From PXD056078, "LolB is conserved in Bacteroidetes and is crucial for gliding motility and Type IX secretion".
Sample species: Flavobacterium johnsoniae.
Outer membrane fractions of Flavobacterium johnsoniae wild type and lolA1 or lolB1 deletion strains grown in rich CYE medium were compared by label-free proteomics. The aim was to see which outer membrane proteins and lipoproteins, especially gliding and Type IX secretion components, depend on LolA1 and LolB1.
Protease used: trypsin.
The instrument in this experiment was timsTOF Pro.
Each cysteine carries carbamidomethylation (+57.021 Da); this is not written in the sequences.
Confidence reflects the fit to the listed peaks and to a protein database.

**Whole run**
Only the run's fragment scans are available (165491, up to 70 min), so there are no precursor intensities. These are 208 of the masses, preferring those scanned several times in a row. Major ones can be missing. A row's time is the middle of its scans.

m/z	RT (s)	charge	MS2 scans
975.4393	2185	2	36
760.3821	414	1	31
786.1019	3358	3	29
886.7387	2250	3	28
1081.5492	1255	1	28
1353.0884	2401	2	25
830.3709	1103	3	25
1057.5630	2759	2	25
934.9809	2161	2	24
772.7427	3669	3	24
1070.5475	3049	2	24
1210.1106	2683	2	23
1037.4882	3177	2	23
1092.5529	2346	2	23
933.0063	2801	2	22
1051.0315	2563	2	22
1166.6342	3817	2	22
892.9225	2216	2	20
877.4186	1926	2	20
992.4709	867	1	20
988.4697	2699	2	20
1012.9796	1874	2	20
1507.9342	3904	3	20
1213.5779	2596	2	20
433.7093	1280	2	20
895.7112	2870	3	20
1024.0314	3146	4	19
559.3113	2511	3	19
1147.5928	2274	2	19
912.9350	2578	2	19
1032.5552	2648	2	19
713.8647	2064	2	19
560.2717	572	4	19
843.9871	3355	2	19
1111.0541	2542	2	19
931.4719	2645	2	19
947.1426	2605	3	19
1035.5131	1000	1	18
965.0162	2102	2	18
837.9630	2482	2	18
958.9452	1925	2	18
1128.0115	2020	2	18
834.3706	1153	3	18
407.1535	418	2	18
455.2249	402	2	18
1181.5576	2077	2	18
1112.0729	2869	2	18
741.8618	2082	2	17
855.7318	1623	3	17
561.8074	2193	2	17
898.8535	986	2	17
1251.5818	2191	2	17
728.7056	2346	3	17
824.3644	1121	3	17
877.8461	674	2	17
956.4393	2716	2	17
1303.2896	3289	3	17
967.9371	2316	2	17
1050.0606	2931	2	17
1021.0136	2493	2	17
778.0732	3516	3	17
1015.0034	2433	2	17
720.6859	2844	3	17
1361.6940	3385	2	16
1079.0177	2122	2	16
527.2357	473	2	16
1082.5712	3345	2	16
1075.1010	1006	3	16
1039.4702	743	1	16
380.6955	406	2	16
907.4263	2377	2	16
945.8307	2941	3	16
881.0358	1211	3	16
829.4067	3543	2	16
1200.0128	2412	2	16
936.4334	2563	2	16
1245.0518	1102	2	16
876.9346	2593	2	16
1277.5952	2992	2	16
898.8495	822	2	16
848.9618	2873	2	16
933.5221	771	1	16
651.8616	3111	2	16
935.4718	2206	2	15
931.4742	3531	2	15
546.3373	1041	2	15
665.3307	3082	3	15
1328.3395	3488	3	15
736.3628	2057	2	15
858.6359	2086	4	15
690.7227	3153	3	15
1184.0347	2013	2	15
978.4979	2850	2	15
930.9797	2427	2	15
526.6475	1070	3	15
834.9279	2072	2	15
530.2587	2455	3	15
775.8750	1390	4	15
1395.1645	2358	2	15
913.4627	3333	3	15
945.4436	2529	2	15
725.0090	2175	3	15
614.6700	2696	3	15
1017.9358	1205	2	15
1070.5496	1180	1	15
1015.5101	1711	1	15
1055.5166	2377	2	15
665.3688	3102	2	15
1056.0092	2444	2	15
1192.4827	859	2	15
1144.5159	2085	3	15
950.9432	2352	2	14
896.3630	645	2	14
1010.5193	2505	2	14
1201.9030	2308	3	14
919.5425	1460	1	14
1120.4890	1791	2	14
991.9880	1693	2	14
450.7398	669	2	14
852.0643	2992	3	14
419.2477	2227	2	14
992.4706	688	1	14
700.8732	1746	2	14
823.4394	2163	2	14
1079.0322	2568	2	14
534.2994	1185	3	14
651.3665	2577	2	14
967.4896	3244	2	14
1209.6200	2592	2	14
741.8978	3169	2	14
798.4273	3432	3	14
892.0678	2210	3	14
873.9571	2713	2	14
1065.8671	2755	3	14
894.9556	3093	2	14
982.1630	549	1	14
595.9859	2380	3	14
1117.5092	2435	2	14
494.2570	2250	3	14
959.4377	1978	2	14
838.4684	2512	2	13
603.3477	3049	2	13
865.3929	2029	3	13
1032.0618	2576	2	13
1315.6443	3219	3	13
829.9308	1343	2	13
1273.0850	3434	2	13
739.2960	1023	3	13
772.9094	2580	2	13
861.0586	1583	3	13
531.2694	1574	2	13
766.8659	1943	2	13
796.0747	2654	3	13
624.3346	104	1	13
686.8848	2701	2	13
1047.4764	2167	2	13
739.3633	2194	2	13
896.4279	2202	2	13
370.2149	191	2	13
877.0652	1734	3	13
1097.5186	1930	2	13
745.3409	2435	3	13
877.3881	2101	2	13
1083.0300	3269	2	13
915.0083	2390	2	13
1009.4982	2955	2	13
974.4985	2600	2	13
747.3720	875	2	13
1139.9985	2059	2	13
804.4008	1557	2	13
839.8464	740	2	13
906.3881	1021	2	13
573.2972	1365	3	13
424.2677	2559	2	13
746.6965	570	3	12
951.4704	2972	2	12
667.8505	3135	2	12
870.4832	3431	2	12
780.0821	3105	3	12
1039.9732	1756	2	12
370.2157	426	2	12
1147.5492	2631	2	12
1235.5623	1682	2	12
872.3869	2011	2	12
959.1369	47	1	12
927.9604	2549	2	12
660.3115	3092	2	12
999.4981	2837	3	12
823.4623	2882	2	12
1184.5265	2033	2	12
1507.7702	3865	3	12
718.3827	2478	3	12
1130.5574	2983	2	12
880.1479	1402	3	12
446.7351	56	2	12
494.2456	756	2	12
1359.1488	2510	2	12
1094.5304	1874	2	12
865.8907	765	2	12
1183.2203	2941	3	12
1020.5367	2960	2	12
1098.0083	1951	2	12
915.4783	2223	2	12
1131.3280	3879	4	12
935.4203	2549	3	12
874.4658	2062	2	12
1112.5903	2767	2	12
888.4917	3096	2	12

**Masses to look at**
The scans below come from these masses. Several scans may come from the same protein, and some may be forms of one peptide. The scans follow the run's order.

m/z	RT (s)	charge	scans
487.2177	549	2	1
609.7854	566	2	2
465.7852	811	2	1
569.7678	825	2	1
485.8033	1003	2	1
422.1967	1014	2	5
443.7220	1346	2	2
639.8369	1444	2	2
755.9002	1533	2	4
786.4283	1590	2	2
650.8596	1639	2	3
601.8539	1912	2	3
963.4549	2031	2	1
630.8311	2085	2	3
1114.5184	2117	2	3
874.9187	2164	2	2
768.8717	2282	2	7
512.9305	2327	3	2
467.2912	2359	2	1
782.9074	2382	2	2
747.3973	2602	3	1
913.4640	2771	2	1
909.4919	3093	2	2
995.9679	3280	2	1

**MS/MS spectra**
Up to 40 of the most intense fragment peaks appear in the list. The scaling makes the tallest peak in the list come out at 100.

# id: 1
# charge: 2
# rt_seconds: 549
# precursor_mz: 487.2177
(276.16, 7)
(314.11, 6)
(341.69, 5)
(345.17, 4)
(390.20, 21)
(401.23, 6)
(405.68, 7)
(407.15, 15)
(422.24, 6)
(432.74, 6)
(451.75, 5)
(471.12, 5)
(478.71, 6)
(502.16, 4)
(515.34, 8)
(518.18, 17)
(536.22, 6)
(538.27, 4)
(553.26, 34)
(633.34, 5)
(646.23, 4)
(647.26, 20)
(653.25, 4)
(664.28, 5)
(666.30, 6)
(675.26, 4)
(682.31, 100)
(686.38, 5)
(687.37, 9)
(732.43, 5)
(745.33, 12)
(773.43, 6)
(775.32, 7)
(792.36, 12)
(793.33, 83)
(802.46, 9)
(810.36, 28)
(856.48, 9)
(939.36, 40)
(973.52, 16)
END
Peptide candidates:
1. YQEYNEK	0.99
Source protein: Adenylate kinase (adk, A5FMV7)
Matched peaks:
* 276.16 = y2+
* 390.20 = y3+
* 553.26 = y4+
* 682.31 = y5+
* 810.36 = y6+
* 405.68 = y6++
* 664.28 = y5-H2O+
* 792.36 = y6-H2O+
* 793.33 = y6-NH3+
* 478.71 = p-NH3++

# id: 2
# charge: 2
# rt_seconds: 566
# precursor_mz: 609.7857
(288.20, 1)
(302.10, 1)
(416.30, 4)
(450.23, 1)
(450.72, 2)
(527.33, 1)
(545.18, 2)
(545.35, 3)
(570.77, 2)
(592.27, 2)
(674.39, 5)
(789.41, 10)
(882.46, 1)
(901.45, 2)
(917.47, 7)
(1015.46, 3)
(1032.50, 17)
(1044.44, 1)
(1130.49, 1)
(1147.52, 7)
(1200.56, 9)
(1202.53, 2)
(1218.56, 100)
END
Peptide candidates:
1. ADDQDEEKIR	0.99
Source protein: Adenylate kinase (adk, A5FMV7)
Matched peaks:
* 288.20 = y2+
* 416.30 = y3+
* 545.35 = y4+
* 674.39 = y5+
* 789.41 = y6+
* 917.47 = y7+
* 1032.50 = y8+
* 1147.52 = y9+
* 302.10 = b3+
* 545.18 = b5+
* 1044.44 = b9+
* 527.33 = y4-H2O+
* 450.23 = y7-H2O++
* 450.72 = y7-NH3++
* 1015.46 = y8-NH3+
* 1130.49 = y9-NH3+
* 1218.56 = p+

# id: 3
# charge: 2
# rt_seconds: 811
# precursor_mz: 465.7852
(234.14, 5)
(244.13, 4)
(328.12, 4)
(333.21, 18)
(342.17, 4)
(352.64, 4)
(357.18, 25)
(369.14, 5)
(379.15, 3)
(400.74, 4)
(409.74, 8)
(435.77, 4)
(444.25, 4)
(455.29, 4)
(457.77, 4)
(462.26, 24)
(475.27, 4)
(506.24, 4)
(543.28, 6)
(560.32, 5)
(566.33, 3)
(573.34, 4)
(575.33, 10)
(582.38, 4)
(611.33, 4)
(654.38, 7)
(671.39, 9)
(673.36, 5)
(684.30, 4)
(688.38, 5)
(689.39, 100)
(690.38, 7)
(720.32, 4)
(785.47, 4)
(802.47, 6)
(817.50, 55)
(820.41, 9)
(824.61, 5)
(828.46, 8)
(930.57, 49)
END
Peptide candidates:
1. LKNIEVSK	0.80
2. anything else	0.20
Source protein: Hypothetical lipoprotein (Fjoh_0607, A5FMC1), if the peptide is right
Matched peaks:
* 234.14 = y2+
* 333.21 = y3+
* 462.26 = y4+
* 575.33 = y5+
* 689.39 = y6+
* 444.25 = y4-H2O+

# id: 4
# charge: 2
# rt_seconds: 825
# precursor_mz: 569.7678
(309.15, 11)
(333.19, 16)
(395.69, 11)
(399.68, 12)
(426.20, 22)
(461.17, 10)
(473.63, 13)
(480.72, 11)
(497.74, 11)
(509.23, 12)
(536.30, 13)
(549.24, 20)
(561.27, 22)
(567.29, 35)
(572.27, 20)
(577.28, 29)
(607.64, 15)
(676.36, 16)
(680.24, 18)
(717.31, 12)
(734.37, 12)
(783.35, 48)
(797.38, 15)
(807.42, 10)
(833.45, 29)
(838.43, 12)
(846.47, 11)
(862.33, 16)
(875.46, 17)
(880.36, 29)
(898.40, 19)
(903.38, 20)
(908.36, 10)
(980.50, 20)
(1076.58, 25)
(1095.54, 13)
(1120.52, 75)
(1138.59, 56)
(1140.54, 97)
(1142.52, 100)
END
Peptide candidates:
1. QINSEYADAK	0.60
2. anything else	0.40
Source protein: DUF1684 domain-containing protein (SAMN05444388_11581, A0A1M5V0W2), if the peptide is right
Matched peaks:
* 567.29 = y5+
* 783.35 = y7+
* 572.27 = b5+
* 880.36 = y8-NH3+
* 426.20 = b4-NH3+
* 717.31 = b6-H2O+
* 903.38 = b8-H2O+
* 561.27 = p-NH3++

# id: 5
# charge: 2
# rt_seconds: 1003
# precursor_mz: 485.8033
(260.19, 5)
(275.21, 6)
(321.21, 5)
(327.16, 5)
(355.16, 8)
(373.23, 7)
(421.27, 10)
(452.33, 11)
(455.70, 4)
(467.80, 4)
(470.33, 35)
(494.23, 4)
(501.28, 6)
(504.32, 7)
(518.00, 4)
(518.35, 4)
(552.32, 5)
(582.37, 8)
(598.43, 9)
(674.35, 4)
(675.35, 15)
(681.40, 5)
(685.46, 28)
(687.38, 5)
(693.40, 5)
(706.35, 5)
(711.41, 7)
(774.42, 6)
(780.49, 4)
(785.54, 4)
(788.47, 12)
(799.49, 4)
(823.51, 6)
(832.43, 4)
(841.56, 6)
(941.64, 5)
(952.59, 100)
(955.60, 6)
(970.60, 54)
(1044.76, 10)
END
Peptide candidates:
1. EGVSKPLLK	0.99
Source protein: Hypothetical lipoprotein (Fjoh_0607, A5FMC1)
Matched peaks:
* 260.19 = y2+
* 470.33 = y4+
* 598.43 = y5+
* 685.46 = y6+
* 841.56 = y8+
* 421.27 = y8++
* 711.41 = b7+
* 355.16 = b4-H2O+
* 693.40 = b7-H2O+
* 970.60 = p+

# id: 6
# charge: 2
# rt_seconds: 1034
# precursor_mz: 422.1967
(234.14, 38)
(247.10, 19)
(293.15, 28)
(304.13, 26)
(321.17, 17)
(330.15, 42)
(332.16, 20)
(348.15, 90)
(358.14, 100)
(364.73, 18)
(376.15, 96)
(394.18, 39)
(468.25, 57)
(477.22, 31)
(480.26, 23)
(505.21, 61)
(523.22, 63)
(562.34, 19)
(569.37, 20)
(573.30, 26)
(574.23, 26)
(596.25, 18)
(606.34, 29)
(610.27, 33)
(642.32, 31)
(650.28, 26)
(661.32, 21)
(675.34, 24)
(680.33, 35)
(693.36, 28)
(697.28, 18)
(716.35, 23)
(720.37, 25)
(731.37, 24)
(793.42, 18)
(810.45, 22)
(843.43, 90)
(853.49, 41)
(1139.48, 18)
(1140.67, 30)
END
Peptide candidates: no peptide assigned

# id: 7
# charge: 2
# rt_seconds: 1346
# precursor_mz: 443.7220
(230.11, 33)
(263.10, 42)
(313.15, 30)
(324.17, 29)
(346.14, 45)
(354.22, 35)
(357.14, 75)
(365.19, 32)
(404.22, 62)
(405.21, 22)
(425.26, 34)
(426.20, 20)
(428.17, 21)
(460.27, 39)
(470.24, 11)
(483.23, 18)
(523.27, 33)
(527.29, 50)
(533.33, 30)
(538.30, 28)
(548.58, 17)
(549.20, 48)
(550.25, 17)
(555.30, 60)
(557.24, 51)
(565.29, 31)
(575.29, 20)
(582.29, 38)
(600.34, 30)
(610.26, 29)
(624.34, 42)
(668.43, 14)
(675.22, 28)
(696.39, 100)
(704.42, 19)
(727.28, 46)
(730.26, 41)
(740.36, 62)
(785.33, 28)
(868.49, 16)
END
Peptide candidates: no peptide assigned

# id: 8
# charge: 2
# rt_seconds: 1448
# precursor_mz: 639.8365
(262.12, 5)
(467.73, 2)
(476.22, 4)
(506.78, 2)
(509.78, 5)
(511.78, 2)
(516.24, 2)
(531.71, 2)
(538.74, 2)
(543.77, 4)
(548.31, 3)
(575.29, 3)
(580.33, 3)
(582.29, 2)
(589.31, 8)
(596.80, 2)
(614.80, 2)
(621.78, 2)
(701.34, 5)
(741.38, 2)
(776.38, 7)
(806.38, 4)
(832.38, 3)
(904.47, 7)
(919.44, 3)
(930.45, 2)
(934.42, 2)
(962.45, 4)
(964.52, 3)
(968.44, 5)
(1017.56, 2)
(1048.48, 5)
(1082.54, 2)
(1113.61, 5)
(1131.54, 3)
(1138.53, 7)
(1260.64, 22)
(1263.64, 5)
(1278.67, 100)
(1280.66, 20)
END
Peptide candidates:
1. FNLKNDTELGK	0.90
Source protein: Adenylate kinase (adk, A5FMV7)
Matched peaks:
* 776.38 = y7+
* 904.47 = y8+
* 1017.56 = y9+
* 262.12 = b2+
* 962.45 = b8+
* 1278.67 = p+

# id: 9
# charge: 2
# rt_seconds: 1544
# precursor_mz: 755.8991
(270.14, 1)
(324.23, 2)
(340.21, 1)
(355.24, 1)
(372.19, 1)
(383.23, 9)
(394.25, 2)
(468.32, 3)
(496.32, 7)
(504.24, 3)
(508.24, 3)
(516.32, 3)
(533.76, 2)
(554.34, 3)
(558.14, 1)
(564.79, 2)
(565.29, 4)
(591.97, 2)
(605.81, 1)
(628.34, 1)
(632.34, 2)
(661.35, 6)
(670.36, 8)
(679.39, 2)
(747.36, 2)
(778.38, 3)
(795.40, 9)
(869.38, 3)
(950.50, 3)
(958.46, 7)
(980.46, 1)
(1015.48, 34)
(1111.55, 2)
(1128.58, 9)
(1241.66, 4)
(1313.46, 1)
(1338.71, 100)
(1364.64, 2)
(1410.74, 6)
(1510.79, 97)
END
Peptide candidates:
1. TAPLIGYYKDQNK	0.99
Source protein: Adenylate kinase (adk, A5FMV7)
Matched peaks:
* 504.24 = y4+
* 632.34 = y5+
* 795.40 = y6+
* 958.46 = y7+
* 1015.48 = y8+
* 508.24 = y8++
* 1128.58 = y9+
* 564.79 = y9++
* 1241.66 = y10+
* 1338.71 = y11+
* 383.23 = b4+
* 496.32 = b5+
* 372.19 = y3-NH3+
* 778.38 = y6-NH3+
* 1111.55 = y9-NH3+
* 661.35 = y11-NH3++
* 468.32 = a5+
* 1510.79 = p+

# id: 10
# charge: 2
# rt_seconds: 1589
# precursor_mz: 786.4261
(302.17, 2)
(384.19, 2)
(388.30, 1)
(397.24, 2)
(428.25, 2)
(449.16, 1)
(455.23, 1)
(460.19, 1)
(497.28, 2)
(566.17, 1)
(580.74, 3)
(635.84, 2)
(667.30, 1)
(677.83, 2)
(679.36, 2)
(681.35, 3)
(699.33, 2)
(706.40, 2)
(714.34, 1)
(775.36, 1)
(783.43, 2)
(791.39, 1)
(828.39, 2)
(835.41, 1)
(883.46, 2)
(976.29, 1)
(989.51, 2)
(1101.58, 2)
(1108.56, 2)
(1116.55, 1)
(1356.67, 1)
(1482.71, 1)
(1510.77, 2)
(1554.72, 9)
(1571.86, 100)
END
Peptide candidates: unknown

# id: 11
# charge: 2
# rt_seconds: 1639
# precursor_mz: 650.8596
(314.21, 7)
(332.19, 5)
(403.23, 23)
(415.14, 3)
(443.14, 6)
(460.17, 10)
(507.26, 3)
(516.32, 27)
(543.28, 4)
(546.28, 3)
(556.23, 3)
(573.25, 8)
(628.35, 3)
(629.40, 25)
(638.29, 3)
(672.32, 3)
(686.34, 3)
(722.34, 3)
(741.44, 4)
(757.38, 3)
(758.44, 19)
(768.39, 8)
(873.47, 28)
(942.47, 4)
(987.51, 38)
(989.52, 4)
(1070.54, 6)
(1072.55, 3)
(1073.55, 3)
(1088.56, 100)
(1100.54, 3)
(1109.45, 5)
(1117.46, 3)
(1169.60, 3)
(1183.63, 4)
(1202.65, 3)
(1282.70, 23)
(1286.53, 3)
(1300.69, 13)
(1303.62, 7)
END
Peptide candidates:
1. VITNDEIIANAK	0.99
Source protein: Hypothetical lipoprotein (Fjoh_1783, A5FJ07)
Matched peaks:
* 332.19 = y3+
* 403.23 = y4+
* 516.32 = y5+
* 629.40 = y6+
* 758.44 = y7+
* 873.47 = y8+
* 987.51 = y9+
* 1088.56 = y10+
* 314.21 = b3+
* 543.28 = b5+
* 672.32 = b6+
* 1070.54 = y10-H2O+
* 1183.63 = y11-H2O+
* 768.39 = b7-NH3+
* 460.17 = int. TNDE

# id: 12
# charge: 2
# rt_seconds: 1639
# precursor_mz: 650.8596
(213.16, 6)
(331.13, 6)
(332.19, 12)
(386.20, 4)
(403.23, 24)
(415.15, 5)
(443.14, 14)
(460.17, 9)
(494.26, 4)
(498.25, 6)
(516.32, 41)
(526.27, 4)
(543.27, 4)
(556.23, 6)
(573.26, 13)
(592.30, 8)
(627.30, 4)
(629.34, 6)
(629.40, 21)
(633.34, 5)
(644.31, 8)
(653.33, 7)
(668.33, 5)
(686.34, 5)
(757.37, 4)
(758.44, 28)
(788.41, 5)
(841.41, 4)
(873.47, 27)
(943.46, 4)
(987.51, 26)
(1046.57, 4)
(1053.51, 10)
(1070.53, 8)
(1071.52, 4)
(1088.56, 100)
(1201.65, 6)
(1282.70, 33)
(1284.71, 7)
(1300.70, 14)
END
The same precursor as scan 11 and at about the same time. Recurring here: scan 11's y3+, y4+, y5+, y6+, y7+, y8+, y9+ and y10+.
Peptide candidates:
1. VITNDEIIANAK	0.99
Source protein: Hypothetical lipoprotein (Fjoh_1783, A5FJ07)
Matched peaks:
* 332.19 = y3+
* 403.23 = y4+
* 516.32 = y5+
* 629.40 = y6+
* 758.44 = y7+
* 873.47 = y8+
* 987.51 = y9+
* 494.26 = y9++
* 1088.56 = y10+
* 1201.65 = y11+
* 213.16 = b2+
* 543.27 = b5+
* 386.20 = y4-NH3+
* 1070.53 = y10-H2O+
* 1071.52 = y10-NH3+
* 1300.70 = p+
* 331.13 = int. TND
* 460.17 = int. TNDE

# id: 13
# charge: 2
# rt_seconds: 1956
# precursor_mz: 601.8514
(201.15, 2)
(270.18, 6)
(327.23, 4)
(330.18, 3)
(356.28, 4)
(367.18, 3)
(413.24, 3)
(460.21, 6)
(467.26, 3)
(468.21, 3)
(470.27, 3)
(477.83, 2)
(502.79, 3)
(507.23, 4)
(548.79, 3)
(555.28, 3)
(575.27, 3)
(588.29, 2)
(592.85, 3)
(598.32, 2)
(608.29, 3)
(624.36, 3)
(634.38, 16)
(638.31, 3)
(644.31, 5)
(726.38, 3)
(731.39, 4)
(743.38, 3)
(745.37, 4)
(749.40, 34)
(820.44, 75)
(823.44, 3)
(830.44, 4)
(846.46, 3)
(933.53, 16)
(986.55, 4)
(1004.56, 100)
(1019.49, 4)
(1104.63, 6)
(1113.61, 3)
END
Peptide candidates:
1. VVALADSSVTLK	0.90
Source protein: MscS Mechanosensitive ion channel (Fjoh_2627, A5FGM3)
Matched peaks:
* 634.38 = y6+
* 749.40 = y7+
* 820.44 = y8+
* 933.53 = y9+
* 467.26 = y9++
* 1004.56 = y10+
* 502.79 = y10++
* 270.18 = b3+
* 731.39 = y7-H2O+
* 986.55 = y10-H2O+
* 592.85 = p-H2O++

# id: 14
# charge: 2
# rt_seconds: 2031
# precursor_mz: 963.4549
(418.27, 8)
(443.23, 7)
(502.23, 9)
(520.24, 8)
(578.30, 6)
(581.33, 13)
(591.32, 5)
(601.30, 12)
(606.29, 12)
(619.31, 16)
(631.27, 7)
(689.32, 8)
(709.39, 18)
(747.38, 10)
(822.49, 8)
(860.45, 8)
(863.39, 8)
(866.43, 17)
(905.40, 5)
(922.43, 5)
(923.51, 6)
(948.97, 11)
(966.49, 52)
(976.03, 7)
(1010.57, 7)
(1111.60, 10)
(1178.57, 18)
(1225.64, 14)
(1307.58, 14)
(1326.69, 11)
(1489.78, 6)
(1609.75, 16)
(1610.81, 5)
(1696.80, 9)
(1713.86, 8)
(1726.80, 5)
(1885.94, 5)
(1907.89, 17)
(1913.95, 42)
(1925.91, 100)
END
Peptide candidates:
1. TVDFGVEGCTLDNGNTVK	0.90
Source protein: Hypothetical lipoprotein (Fjoh_1783, A5FJ07)
Matched peaks:
* 747.38 = y7+
* 860.45 = y8+
* 1307.58 = y12+
* 863.39 = y16++
* 520.24 = b5+
* 619.31 = b6+
* 502.23 = b5-H2O+
* 601.30 = b6-H2O+

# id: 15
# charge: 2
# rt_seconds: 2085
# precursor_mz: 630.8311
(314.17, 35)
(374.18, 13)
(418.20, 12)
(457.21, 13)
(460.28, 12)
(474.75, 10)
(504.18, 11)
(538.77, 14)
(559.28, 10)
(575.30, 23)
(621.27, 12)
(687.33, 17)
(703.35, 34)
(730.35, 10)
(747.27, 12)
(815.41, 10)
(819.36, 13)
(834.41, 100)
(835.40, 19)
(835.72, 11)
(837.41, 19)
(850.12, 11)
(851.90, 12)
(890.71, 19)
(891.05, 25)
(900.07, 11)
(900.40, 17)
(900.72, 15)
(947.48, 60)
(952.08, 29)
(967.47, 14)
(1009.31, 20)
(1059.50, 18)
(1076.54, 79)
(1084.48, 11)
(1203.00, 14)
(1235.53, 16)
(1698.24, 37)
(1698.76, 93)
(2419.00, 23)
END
Peptide candidates:
1. ALEIMQDEIAK	0.99
Source protein: MscS Mechanosensitive ion channel (Fjoh_2627, A5FGM3)
Matched peaks:
* 460.28 = y4+
* 575.30 = y5+
* 703.35 = y6+
* 834.41 = y7+
* 947.48 = y8+
* 1076.54 = y9+
* 538.77 = y9++
* 314.17 = b3+
* 1059.50 = y9-NH3+

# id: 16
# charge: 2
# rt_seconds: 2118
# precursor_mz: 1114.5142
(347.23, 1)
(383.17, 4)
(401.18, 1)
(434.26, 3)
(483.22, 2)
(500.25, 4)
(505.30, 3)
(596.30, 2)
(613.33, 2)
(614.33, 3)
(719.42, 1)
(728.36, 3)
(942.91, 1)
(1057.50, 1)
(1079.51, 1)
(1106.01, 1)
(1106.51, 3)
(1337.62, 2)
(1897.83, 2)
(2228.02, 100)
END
Peptide candidates:
1. NGASAVIDYGNGDCDTLASVTK	0.90
Source protein: Hypothetical lipoprotein (Fjoh_1783, A5FJ07)
Matched peaks:
* 347.23 = y3+
* 434.26 = y4+
* 505.30 = y5+
* 719.42 = y7+
* 1337.62 = y13+
* 1057.50 = y21++
* 401.18 = b5+
* 500.25 = b6+
* 613.33 = b7+
* 728.36 = b8+
* 383.17 = b5-H2O+
* 483.22 = b6-NH3+
* 596.30 = b7-NH3+
* 1106.01 = p-NH3++
* 2228.02 = p+
* 1106.51 = p-NH3++ iso1

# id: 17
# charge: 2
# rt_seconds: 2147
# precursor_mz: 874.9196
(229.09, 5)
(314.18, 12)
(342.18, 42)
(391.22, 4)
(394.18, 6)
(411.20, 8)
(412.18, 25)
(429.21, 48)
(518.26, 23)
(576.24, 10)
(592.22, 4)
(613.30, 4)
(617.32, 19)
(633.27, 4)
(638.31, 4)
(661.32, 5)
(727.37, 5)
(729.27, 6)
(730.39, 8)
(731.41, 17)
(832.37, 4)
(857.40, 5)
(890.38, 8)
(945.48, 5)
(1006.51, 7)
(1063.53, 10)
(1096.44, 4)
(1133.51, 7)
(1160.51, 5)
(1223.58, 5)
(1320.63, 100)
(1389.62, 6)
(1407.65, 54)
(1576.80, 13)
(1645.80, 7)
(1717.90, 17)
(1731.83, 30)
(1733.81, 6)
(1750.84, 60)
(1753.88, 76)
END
Peptide candidates:
1. NNLSPCGFEIVENQK	0.99
Source protein: Transcriptional regulator, AraC family (Fjoh_2318, A5FHH7)
Matched peaks:
* 518.26 = y4+
* 617.32 = y5+
* 1006.51 = y8+
* 1063.53 = y9+
* 1223.58 = y10+
* 1320.63 = y11+
* 1407.65 = y12+
* 229.09 = b2+
* 342.18 = b3+
* 429.21 = b4+
* 890.38 = b8+
* 1389.62 = y12-H2O+
* 411.20 = b4-H2O+
* 412.18 = b4-NH3+
* 314.18 = a3+

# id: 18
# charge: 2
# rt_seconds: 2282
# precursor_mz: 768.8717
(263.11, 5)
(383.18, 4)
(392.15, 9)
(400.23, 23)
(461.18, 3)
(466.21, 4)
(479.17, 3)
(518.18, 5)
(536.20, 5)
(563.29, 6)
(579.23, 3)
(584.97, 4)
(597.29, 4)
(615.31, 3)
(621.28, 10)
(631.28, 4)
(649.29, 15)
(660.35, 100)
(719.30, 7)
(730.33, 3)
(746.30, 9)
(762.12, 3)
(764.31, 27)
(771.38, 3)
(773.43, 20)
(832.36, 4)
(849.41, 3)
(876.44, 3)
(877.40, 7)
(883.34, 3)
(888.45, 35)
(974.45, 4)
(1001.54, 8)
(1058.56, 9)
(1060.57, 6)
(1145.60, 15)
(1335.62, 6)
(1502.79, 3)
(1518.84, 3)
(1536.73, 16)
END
Peptide candidates:
1. FDESGIDIPYPQR	0.99
Source protein: MscS Mechanosensitive ion channel (Fjoh_2627, A5FGM3)
Matched peaks:
* 400.23 = y3+
* 563.29 = y4+
* 660.35 = y5+
* 773.43 = y6+
* 888.45 = y7+
* 1001.54 = y8+
* 1058.56 = y9+
* 1145.60 = y10+
* 392.15 = b3+
* 479.17 = b4+
* 536.20 = b5+
* 649.29 = b6+
* 764.31 = b7+
* 877.40 = b8+
* 974.45 = b9+
* 518.18 = b5-H2O+
* 631.28 = b6-H2O+
* 746.30 = b7-H2O+
* 1536.73 = p+

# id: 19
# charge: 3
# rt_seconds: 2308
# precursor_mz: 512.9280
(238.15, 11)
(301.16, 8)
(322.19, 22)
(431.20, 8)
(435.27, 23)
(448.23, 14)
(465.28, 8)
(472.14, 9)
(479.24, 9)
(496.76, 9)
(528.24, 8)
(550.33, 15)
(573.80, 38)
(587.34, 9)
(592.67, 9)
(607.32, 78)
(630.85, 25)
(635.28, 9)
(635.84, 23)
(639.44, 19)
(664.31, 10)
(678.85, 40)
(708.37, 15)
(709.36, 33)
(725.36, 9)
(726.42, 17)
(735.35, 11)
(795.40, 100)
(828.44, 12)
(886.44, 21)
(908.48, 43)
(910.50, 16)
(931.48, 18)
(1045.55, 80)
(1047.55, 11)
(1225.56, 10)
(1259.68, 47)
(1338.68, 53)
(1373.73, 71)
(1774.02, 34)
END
Peptide candidates:
1. YNLTHLSTGDIFR	0.99
Source protein: Adenylate kinase (adk, A5FMV7)
Matched peaks:
* 322.19 = y2+
* 435.27 = y3+
* 607.32 = y5+
* 708.37 = y6+
* 795.40 = y7+
* 908.48 = y8+
* 1045.55 = y9+
* 573.80 = y10++
* 1259.68 = y11+
* 1373.73 = y12+
* 678.85 = y12-NH3++
* 725.36 = b6-NH3+
* 465.28 = int. LTHL

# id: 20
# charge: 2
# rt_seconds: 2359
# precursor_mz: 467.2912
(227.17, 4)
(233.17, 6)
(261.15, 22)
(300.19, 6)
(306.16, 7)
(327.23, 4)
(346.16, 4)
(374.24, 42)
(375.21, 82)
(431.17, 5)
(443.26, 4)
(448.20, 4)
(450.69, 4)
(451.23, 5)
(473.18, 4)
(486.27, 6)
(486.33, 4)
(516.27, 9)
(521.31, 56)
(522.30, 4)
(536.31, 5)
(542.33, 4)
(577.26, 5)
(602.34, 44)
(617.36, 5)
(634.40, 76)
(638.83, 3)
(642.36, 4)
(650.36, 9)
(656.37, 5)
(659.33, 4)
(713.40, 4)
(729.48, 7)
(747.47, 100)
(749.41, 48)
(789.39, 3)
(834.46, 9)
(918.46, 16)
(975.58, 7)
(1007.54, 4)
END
Peptide candidates:
1. SVILFINK	0.99
Source protein: Hypothetical lipoprotein (Fjoh_0607, A5FMC1)
Matched peaks:
* 374.24 = y3+
* 521.31 = y4+
* 634.40 = y5+
* 747.47 = y6+
* 300.19 = b3+
* 617.36 = y5-NH3+
* 542.33 = b5-H2O+
* 227.17 = int. IL

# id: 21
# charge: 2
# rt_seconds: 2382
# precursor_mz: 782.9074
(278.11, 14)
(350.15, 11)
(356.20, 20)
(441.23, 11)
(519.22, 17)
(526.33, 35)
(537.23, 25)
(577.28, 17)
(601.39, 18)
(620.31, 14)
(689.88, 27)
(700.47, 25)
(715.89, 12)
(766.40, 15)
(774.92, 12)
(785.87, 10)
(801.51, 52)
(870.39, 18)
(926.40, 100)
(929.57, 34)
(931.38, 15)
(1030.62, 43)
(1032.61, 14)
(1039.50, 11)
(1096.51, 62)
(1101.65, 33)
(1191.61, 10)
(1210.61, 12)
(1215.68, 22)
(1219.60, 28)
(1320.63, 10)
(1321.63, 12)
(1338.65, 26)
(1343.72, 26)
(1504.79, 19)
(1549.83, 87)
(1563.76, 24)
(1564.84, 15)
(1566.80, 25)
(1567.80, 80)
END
Peptide candidates:
1. IIEIGIGYESDVEK	0.90
Source protein: MscS Mechanosensitive ion channel (Fjoh_2627, A5FGM3)
Matched peaks:
* 577.28 = y5+
* 926.40 = y8+
* 1039.50 = y9+
* 1096.51 = y10+
* 1338.65 = y12+
* 526.33 = b5+
* 1191.61 = y11-H2O+
* 1320.63 = y12-H2O+
* 1321.63 = y12-NH3+

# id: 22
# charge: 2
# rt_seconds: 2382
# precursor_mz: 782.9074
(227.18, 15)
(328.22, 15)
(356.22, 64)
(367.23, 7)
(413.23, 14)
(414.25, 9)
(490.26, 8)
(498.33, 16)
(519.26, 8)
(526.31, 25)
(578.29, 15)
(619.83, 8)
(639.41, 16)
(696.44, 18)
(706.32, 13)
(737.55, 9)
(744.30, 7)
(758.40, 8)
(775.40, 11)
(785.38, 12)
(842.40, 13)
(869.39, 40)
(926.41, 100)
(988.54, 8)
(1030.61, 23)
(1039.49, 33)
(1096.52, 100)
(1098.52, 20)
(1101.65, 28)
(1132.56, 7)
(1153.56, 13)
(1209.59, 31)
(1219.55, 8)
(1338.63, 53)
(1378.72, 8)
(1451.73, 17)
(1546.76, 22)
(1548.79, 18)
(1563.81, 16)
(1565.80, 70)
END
The same precursor as scan 21 and at about the same time. Recurring here: scan 21's y8+, y9+, y10+ and y12+.
Peptide candidates:
1. IIEIGIGYESDVEK	0.99
Source protein: MscS Mechanosensitive ion channel (Fjoh_2627, A5FGM3)
Matched peaks:
* 490.26 = y4+
* 706.32 = y6+
* 869.39 = y7+
* 926.41 = y8+
* 1039.49 = y9+
* 1096.52 = y10+
* 1209.59 = y11+
* 1338.63 = y12+
* 1451.73 = y13+
* 227.18 = b2+
* 356.22 = b3+
* 526.31 = b5+
* 639.41 = b6+
* 696.44 = b7+
* 988.54 = b9+
* 328.22 = a3+
* 498.33 = a5+

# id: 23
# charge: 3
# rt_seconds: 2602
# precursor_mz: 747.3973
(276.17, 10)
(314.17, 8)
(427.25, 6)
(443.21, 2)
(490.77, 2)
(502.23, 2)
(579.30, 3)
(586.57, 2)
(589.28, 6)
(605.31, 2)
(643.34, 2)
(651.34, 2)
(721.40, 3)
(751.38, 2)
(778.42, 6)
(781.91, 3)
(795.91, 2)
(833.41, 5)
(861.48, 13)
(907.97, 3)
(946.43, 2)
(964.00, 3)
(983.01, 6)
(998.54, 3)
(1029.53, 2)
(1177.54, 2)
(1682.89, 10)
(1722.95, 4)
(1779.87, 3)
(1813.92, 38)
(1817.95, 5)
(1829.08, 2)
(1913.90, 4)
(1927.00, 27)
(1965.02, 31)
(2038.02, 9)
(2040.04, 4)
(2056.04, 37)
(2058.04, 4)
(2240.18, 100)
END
Relative to scan 15, the neutral mass is about 979.52 Da heavier. The peaks in common include scan 15's b3+. Shifted by that mass: scan 15's y6+ to 1682.89 (y14+ here), y7+ to 1813.92 (y15+ here), y8+ to 1927.00 (y16+ here), y9+ to 2056.04 (y17+ here).
Peptide candidates:
1. ALEIMQDEIAKHPLFIDTR	0.90
Source protein: MscS Mechanosensitive ion channel (Fjoh_2627, A5FGM3)
Matched peaks:
* 276.17 = y2+
* 651.34 = y5+
* 861.48 = y7+
* 998.54 = y8+
* 1682.89 = y14+
* 1813.92 = y15+
* 1927.00 = y16+
* 964.00 = y16++
* 2056.04 = y17+
* 314.17 = b3+
* 427.25 = b4+
* 1965.02 = b17+
* 983.01 = b17++
* 490.77 = y8-H2O++
* 2038.02 = y17-H2O+
* 2240.18 = p+

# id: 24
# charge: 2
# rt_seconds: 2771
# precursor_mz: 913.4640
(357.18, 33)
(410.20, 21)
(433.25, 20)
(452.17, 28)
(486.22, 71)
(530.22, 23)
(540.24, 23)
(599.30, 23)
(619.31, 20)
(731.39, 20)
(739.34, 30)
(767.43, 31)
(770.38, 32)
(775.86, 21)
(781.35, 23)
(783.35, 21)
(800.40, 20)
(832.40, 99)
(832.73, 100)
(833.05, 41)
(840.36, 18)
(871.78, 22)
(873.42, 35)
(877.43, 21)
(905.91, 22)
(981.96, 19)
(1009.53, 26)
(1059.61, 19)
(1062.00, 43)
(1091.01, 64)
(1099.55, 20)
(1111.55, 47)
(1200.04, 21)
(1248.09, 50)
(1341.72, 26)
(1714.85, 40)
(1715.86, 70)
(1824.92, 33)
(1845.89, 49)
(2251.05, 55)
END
Peptide candidates:
1. NLEEIAFNQGISSIYK	0.90
Source protein: Uncharacterized protein (SAMN05444388_103160, A0A1M5KR62)
Matched peaks:
* 767.43 = y7+
* 1009.53 = y9+
* 357.18 = b3+
* 486.22 = b4+
* 599.30 = b5+
Likely also present: MLPFAGYNMPITYEGVNAEHETVR/3 at m/z 913.77, with y6+ 770.38, y10+ 1111.55, y16+ 1845.89, y20+ 2251.05

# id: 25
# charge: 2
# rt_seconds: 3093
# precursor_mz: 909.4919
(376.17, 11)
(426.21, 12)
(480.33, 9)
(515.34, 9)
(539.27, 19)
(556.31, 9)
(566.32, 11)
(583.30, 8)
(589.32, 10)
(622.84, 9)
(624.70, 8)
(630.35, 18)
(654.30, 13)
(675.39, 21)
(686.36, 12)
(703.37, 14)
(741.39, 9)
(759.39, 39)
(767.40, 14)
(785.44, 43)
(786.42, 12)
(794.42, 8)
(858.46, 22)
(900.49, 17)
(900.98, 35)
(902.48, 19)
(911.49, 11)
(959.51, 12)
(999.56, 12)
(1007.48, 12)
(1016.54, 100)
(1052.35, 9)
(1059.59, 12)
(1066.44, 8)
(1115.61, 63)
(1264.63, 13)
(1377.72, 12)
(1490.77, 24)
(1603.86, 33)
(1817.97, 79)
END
Peptide candidates:
1. ITINNFVGTVEDINLR	0.99
Source protein: MscS Mechanosensitive ion channel (Fjoh_2627, A5FGM3)
Matched peaks:
* 515.34 = y4+
* 630.35 = y5+
* 759.39 = y6+
* 858.46 = y7+
* 959.51 = y8+
* 1016.54 = y9+
* 1115.61 = y10+
* 1490.77 = y13+
* 1603.86 = y14+
* 556.31 = b5+
* 703.37 = b6+
* 1059.59 = b10+
* 741.39 = y6-H2O+
* 622.84 = y11-H2O++
* 539.27 = b5-NH3+
* 686.36 = b6-NH3+
* 900.49 = p-H2O++
* 900.98 = p-NH3++
* 1817.97 = p+

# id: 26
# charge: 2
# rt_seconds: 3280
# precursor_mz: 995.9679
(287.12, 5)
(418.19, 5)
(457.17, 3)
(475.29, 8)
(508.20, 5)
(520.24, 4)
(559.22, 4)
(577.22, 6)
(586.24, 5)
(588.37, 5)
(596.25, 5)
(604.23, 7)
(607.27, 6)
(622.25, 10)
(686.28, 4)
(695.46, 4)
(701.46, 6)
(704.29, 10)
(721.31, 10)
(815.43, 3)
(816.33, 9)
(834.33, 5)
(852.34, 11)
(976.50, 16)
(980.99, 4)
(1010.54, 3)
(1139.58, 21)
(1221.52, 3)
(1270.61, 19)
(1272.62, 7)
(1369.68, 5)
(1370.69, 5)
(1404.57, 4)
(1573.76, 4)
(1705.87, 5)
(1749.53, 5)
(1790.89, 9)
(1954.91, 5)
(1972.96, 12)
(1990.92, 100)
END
Peptide candidates:
1. NSTDGFVMYCDLLQSIK	0.99
Source protein: MscS Mechanosensitive ion channel (Fjoh_2627, A5FGM3)
Matched peaks:
* 475.29 = y4+
* 588.37 = y5+
* 701.46 = y6+
* 976.50 = y8+
* 1139.58 = y9+
* 1270.61 = y10+
* 1369.68 = y11+
* 1573.76 = y13+
* 622.25 = b6+
* 721.31 = b7+
* 852.34 = b8+
* 457.17 = b5-H2O+
* 604.23 = b6-H2O+
* 704.29 = b7-NH3+
* 834.33 = b8-H2O+
* 1990.92 = p+
* 1370.69 = y11+ iso1

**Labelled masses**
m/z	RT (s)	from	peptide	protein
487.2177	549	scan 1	YQEYNEK	adk
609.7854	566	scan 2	ADDQDEEKIR	adk
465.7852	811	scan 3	LKNIEVSK (uncertain)	Hypothetical lipoprotein (A5FMC1), if the peptide is right
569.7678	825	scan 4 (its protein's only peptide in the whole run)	QINSEYADAK (uncertain)	DUF1684 domain-containing protein (A0A1M5V0W2), if the peptide is right (rests on one peptide)
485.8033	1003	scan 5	EGVSKPLLK	Hypothetical lipoprotein (A5FMC1)
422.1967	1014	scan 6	unassigned	-
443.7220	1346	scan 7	unassigned	-
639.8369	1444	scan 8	FNLKNDTELGK	adk
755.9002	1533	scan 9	TAPLIGYYKDQNK	adk
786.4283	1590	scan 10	unassigned	-
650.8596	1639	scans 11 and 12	VITNDEIIANAK	Hypothetical lipoprotein (A5FJ07)
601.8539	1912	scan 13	VVALADSSVTLK	MscS Mechanosensitive ion channel (A5FGM3)
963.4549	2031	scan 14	TVDFGVEGCTLDNGNTVK	Hypothetical lipoprotein (A5FJ07)
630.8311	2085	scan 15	ALEIMQDEIAK	MscS Mechanosensitive ion channel (A5FGM3)
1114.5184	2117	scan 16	NGASAVIDYGNGDCDTLASVTK	Hypothetical lipoprotein (A5FJ07)
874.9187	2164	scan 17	NNLSPCGFEIVENQK	Transcriptional regulator, AraC family (A5FHH7)
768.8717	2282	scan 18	FDESGIDIPYPQR	MscS Mechanosensitive ion channel (A5FGM3)
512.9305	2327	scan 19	YNLTHLSTGDIFR	adk
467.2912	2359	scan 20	SVILFINK	Hypothetical lipoprotein (A5FMC1)
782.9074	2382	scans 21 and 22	IIEIGIGYESDVEK	MscS Mechanosensitive ion channel (A5FGM3)
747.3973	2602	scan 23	ALEIMQDEIAKHPLFIDTR	MscS Mechanosensitive ion channel (A5FGM3)
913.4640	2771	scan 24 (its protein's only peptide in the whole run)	NLEEIAFNQGISSIYK	Uncharacterized protein (A0A1M5KR62) (rests on one peptide)
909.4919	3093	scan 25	ITINNFVGTVEDINLR	MscS Mechanosensitive ion channel (A5FGM3)
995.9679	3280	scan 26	NSTDGFVMYCDLLQSIK	MscS Mechanosensitive ion channel (A5FGM3)

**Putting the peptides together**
- Scans 1, 2, 8, 9 and 19: 5 peptides of Adenylate kinase (adk, A5FMV7). These scans cover residues 25-48, 135-144 and 147-166 of its 190 residues.
- Scans 5 and 20: 2 peptides of Hypothetical lipoprotein (Fjoh_0607, A5FMC1). These scans cover residues 144-152 and 183-190 of its 190 residues. Scan 3 may belong here too.
- Scans 11, 12, 14 and 16: 3 peptides of Hypothetical lipoprotein (Fjoh_1783, A5FJ07). These scans cover residues 33-44, 96-113 and 254-275 of its 286 residues.
- Scans 13, 15, 18, 21, 22, 23, 25 and 26: 7 peptides of MscS Mechanosensitive ion channel (Fjoh_2627, A5FGM3). These scans cover residues 123-138, 175-207, 223-234, 241-257 and 260-272 of its 278 residues.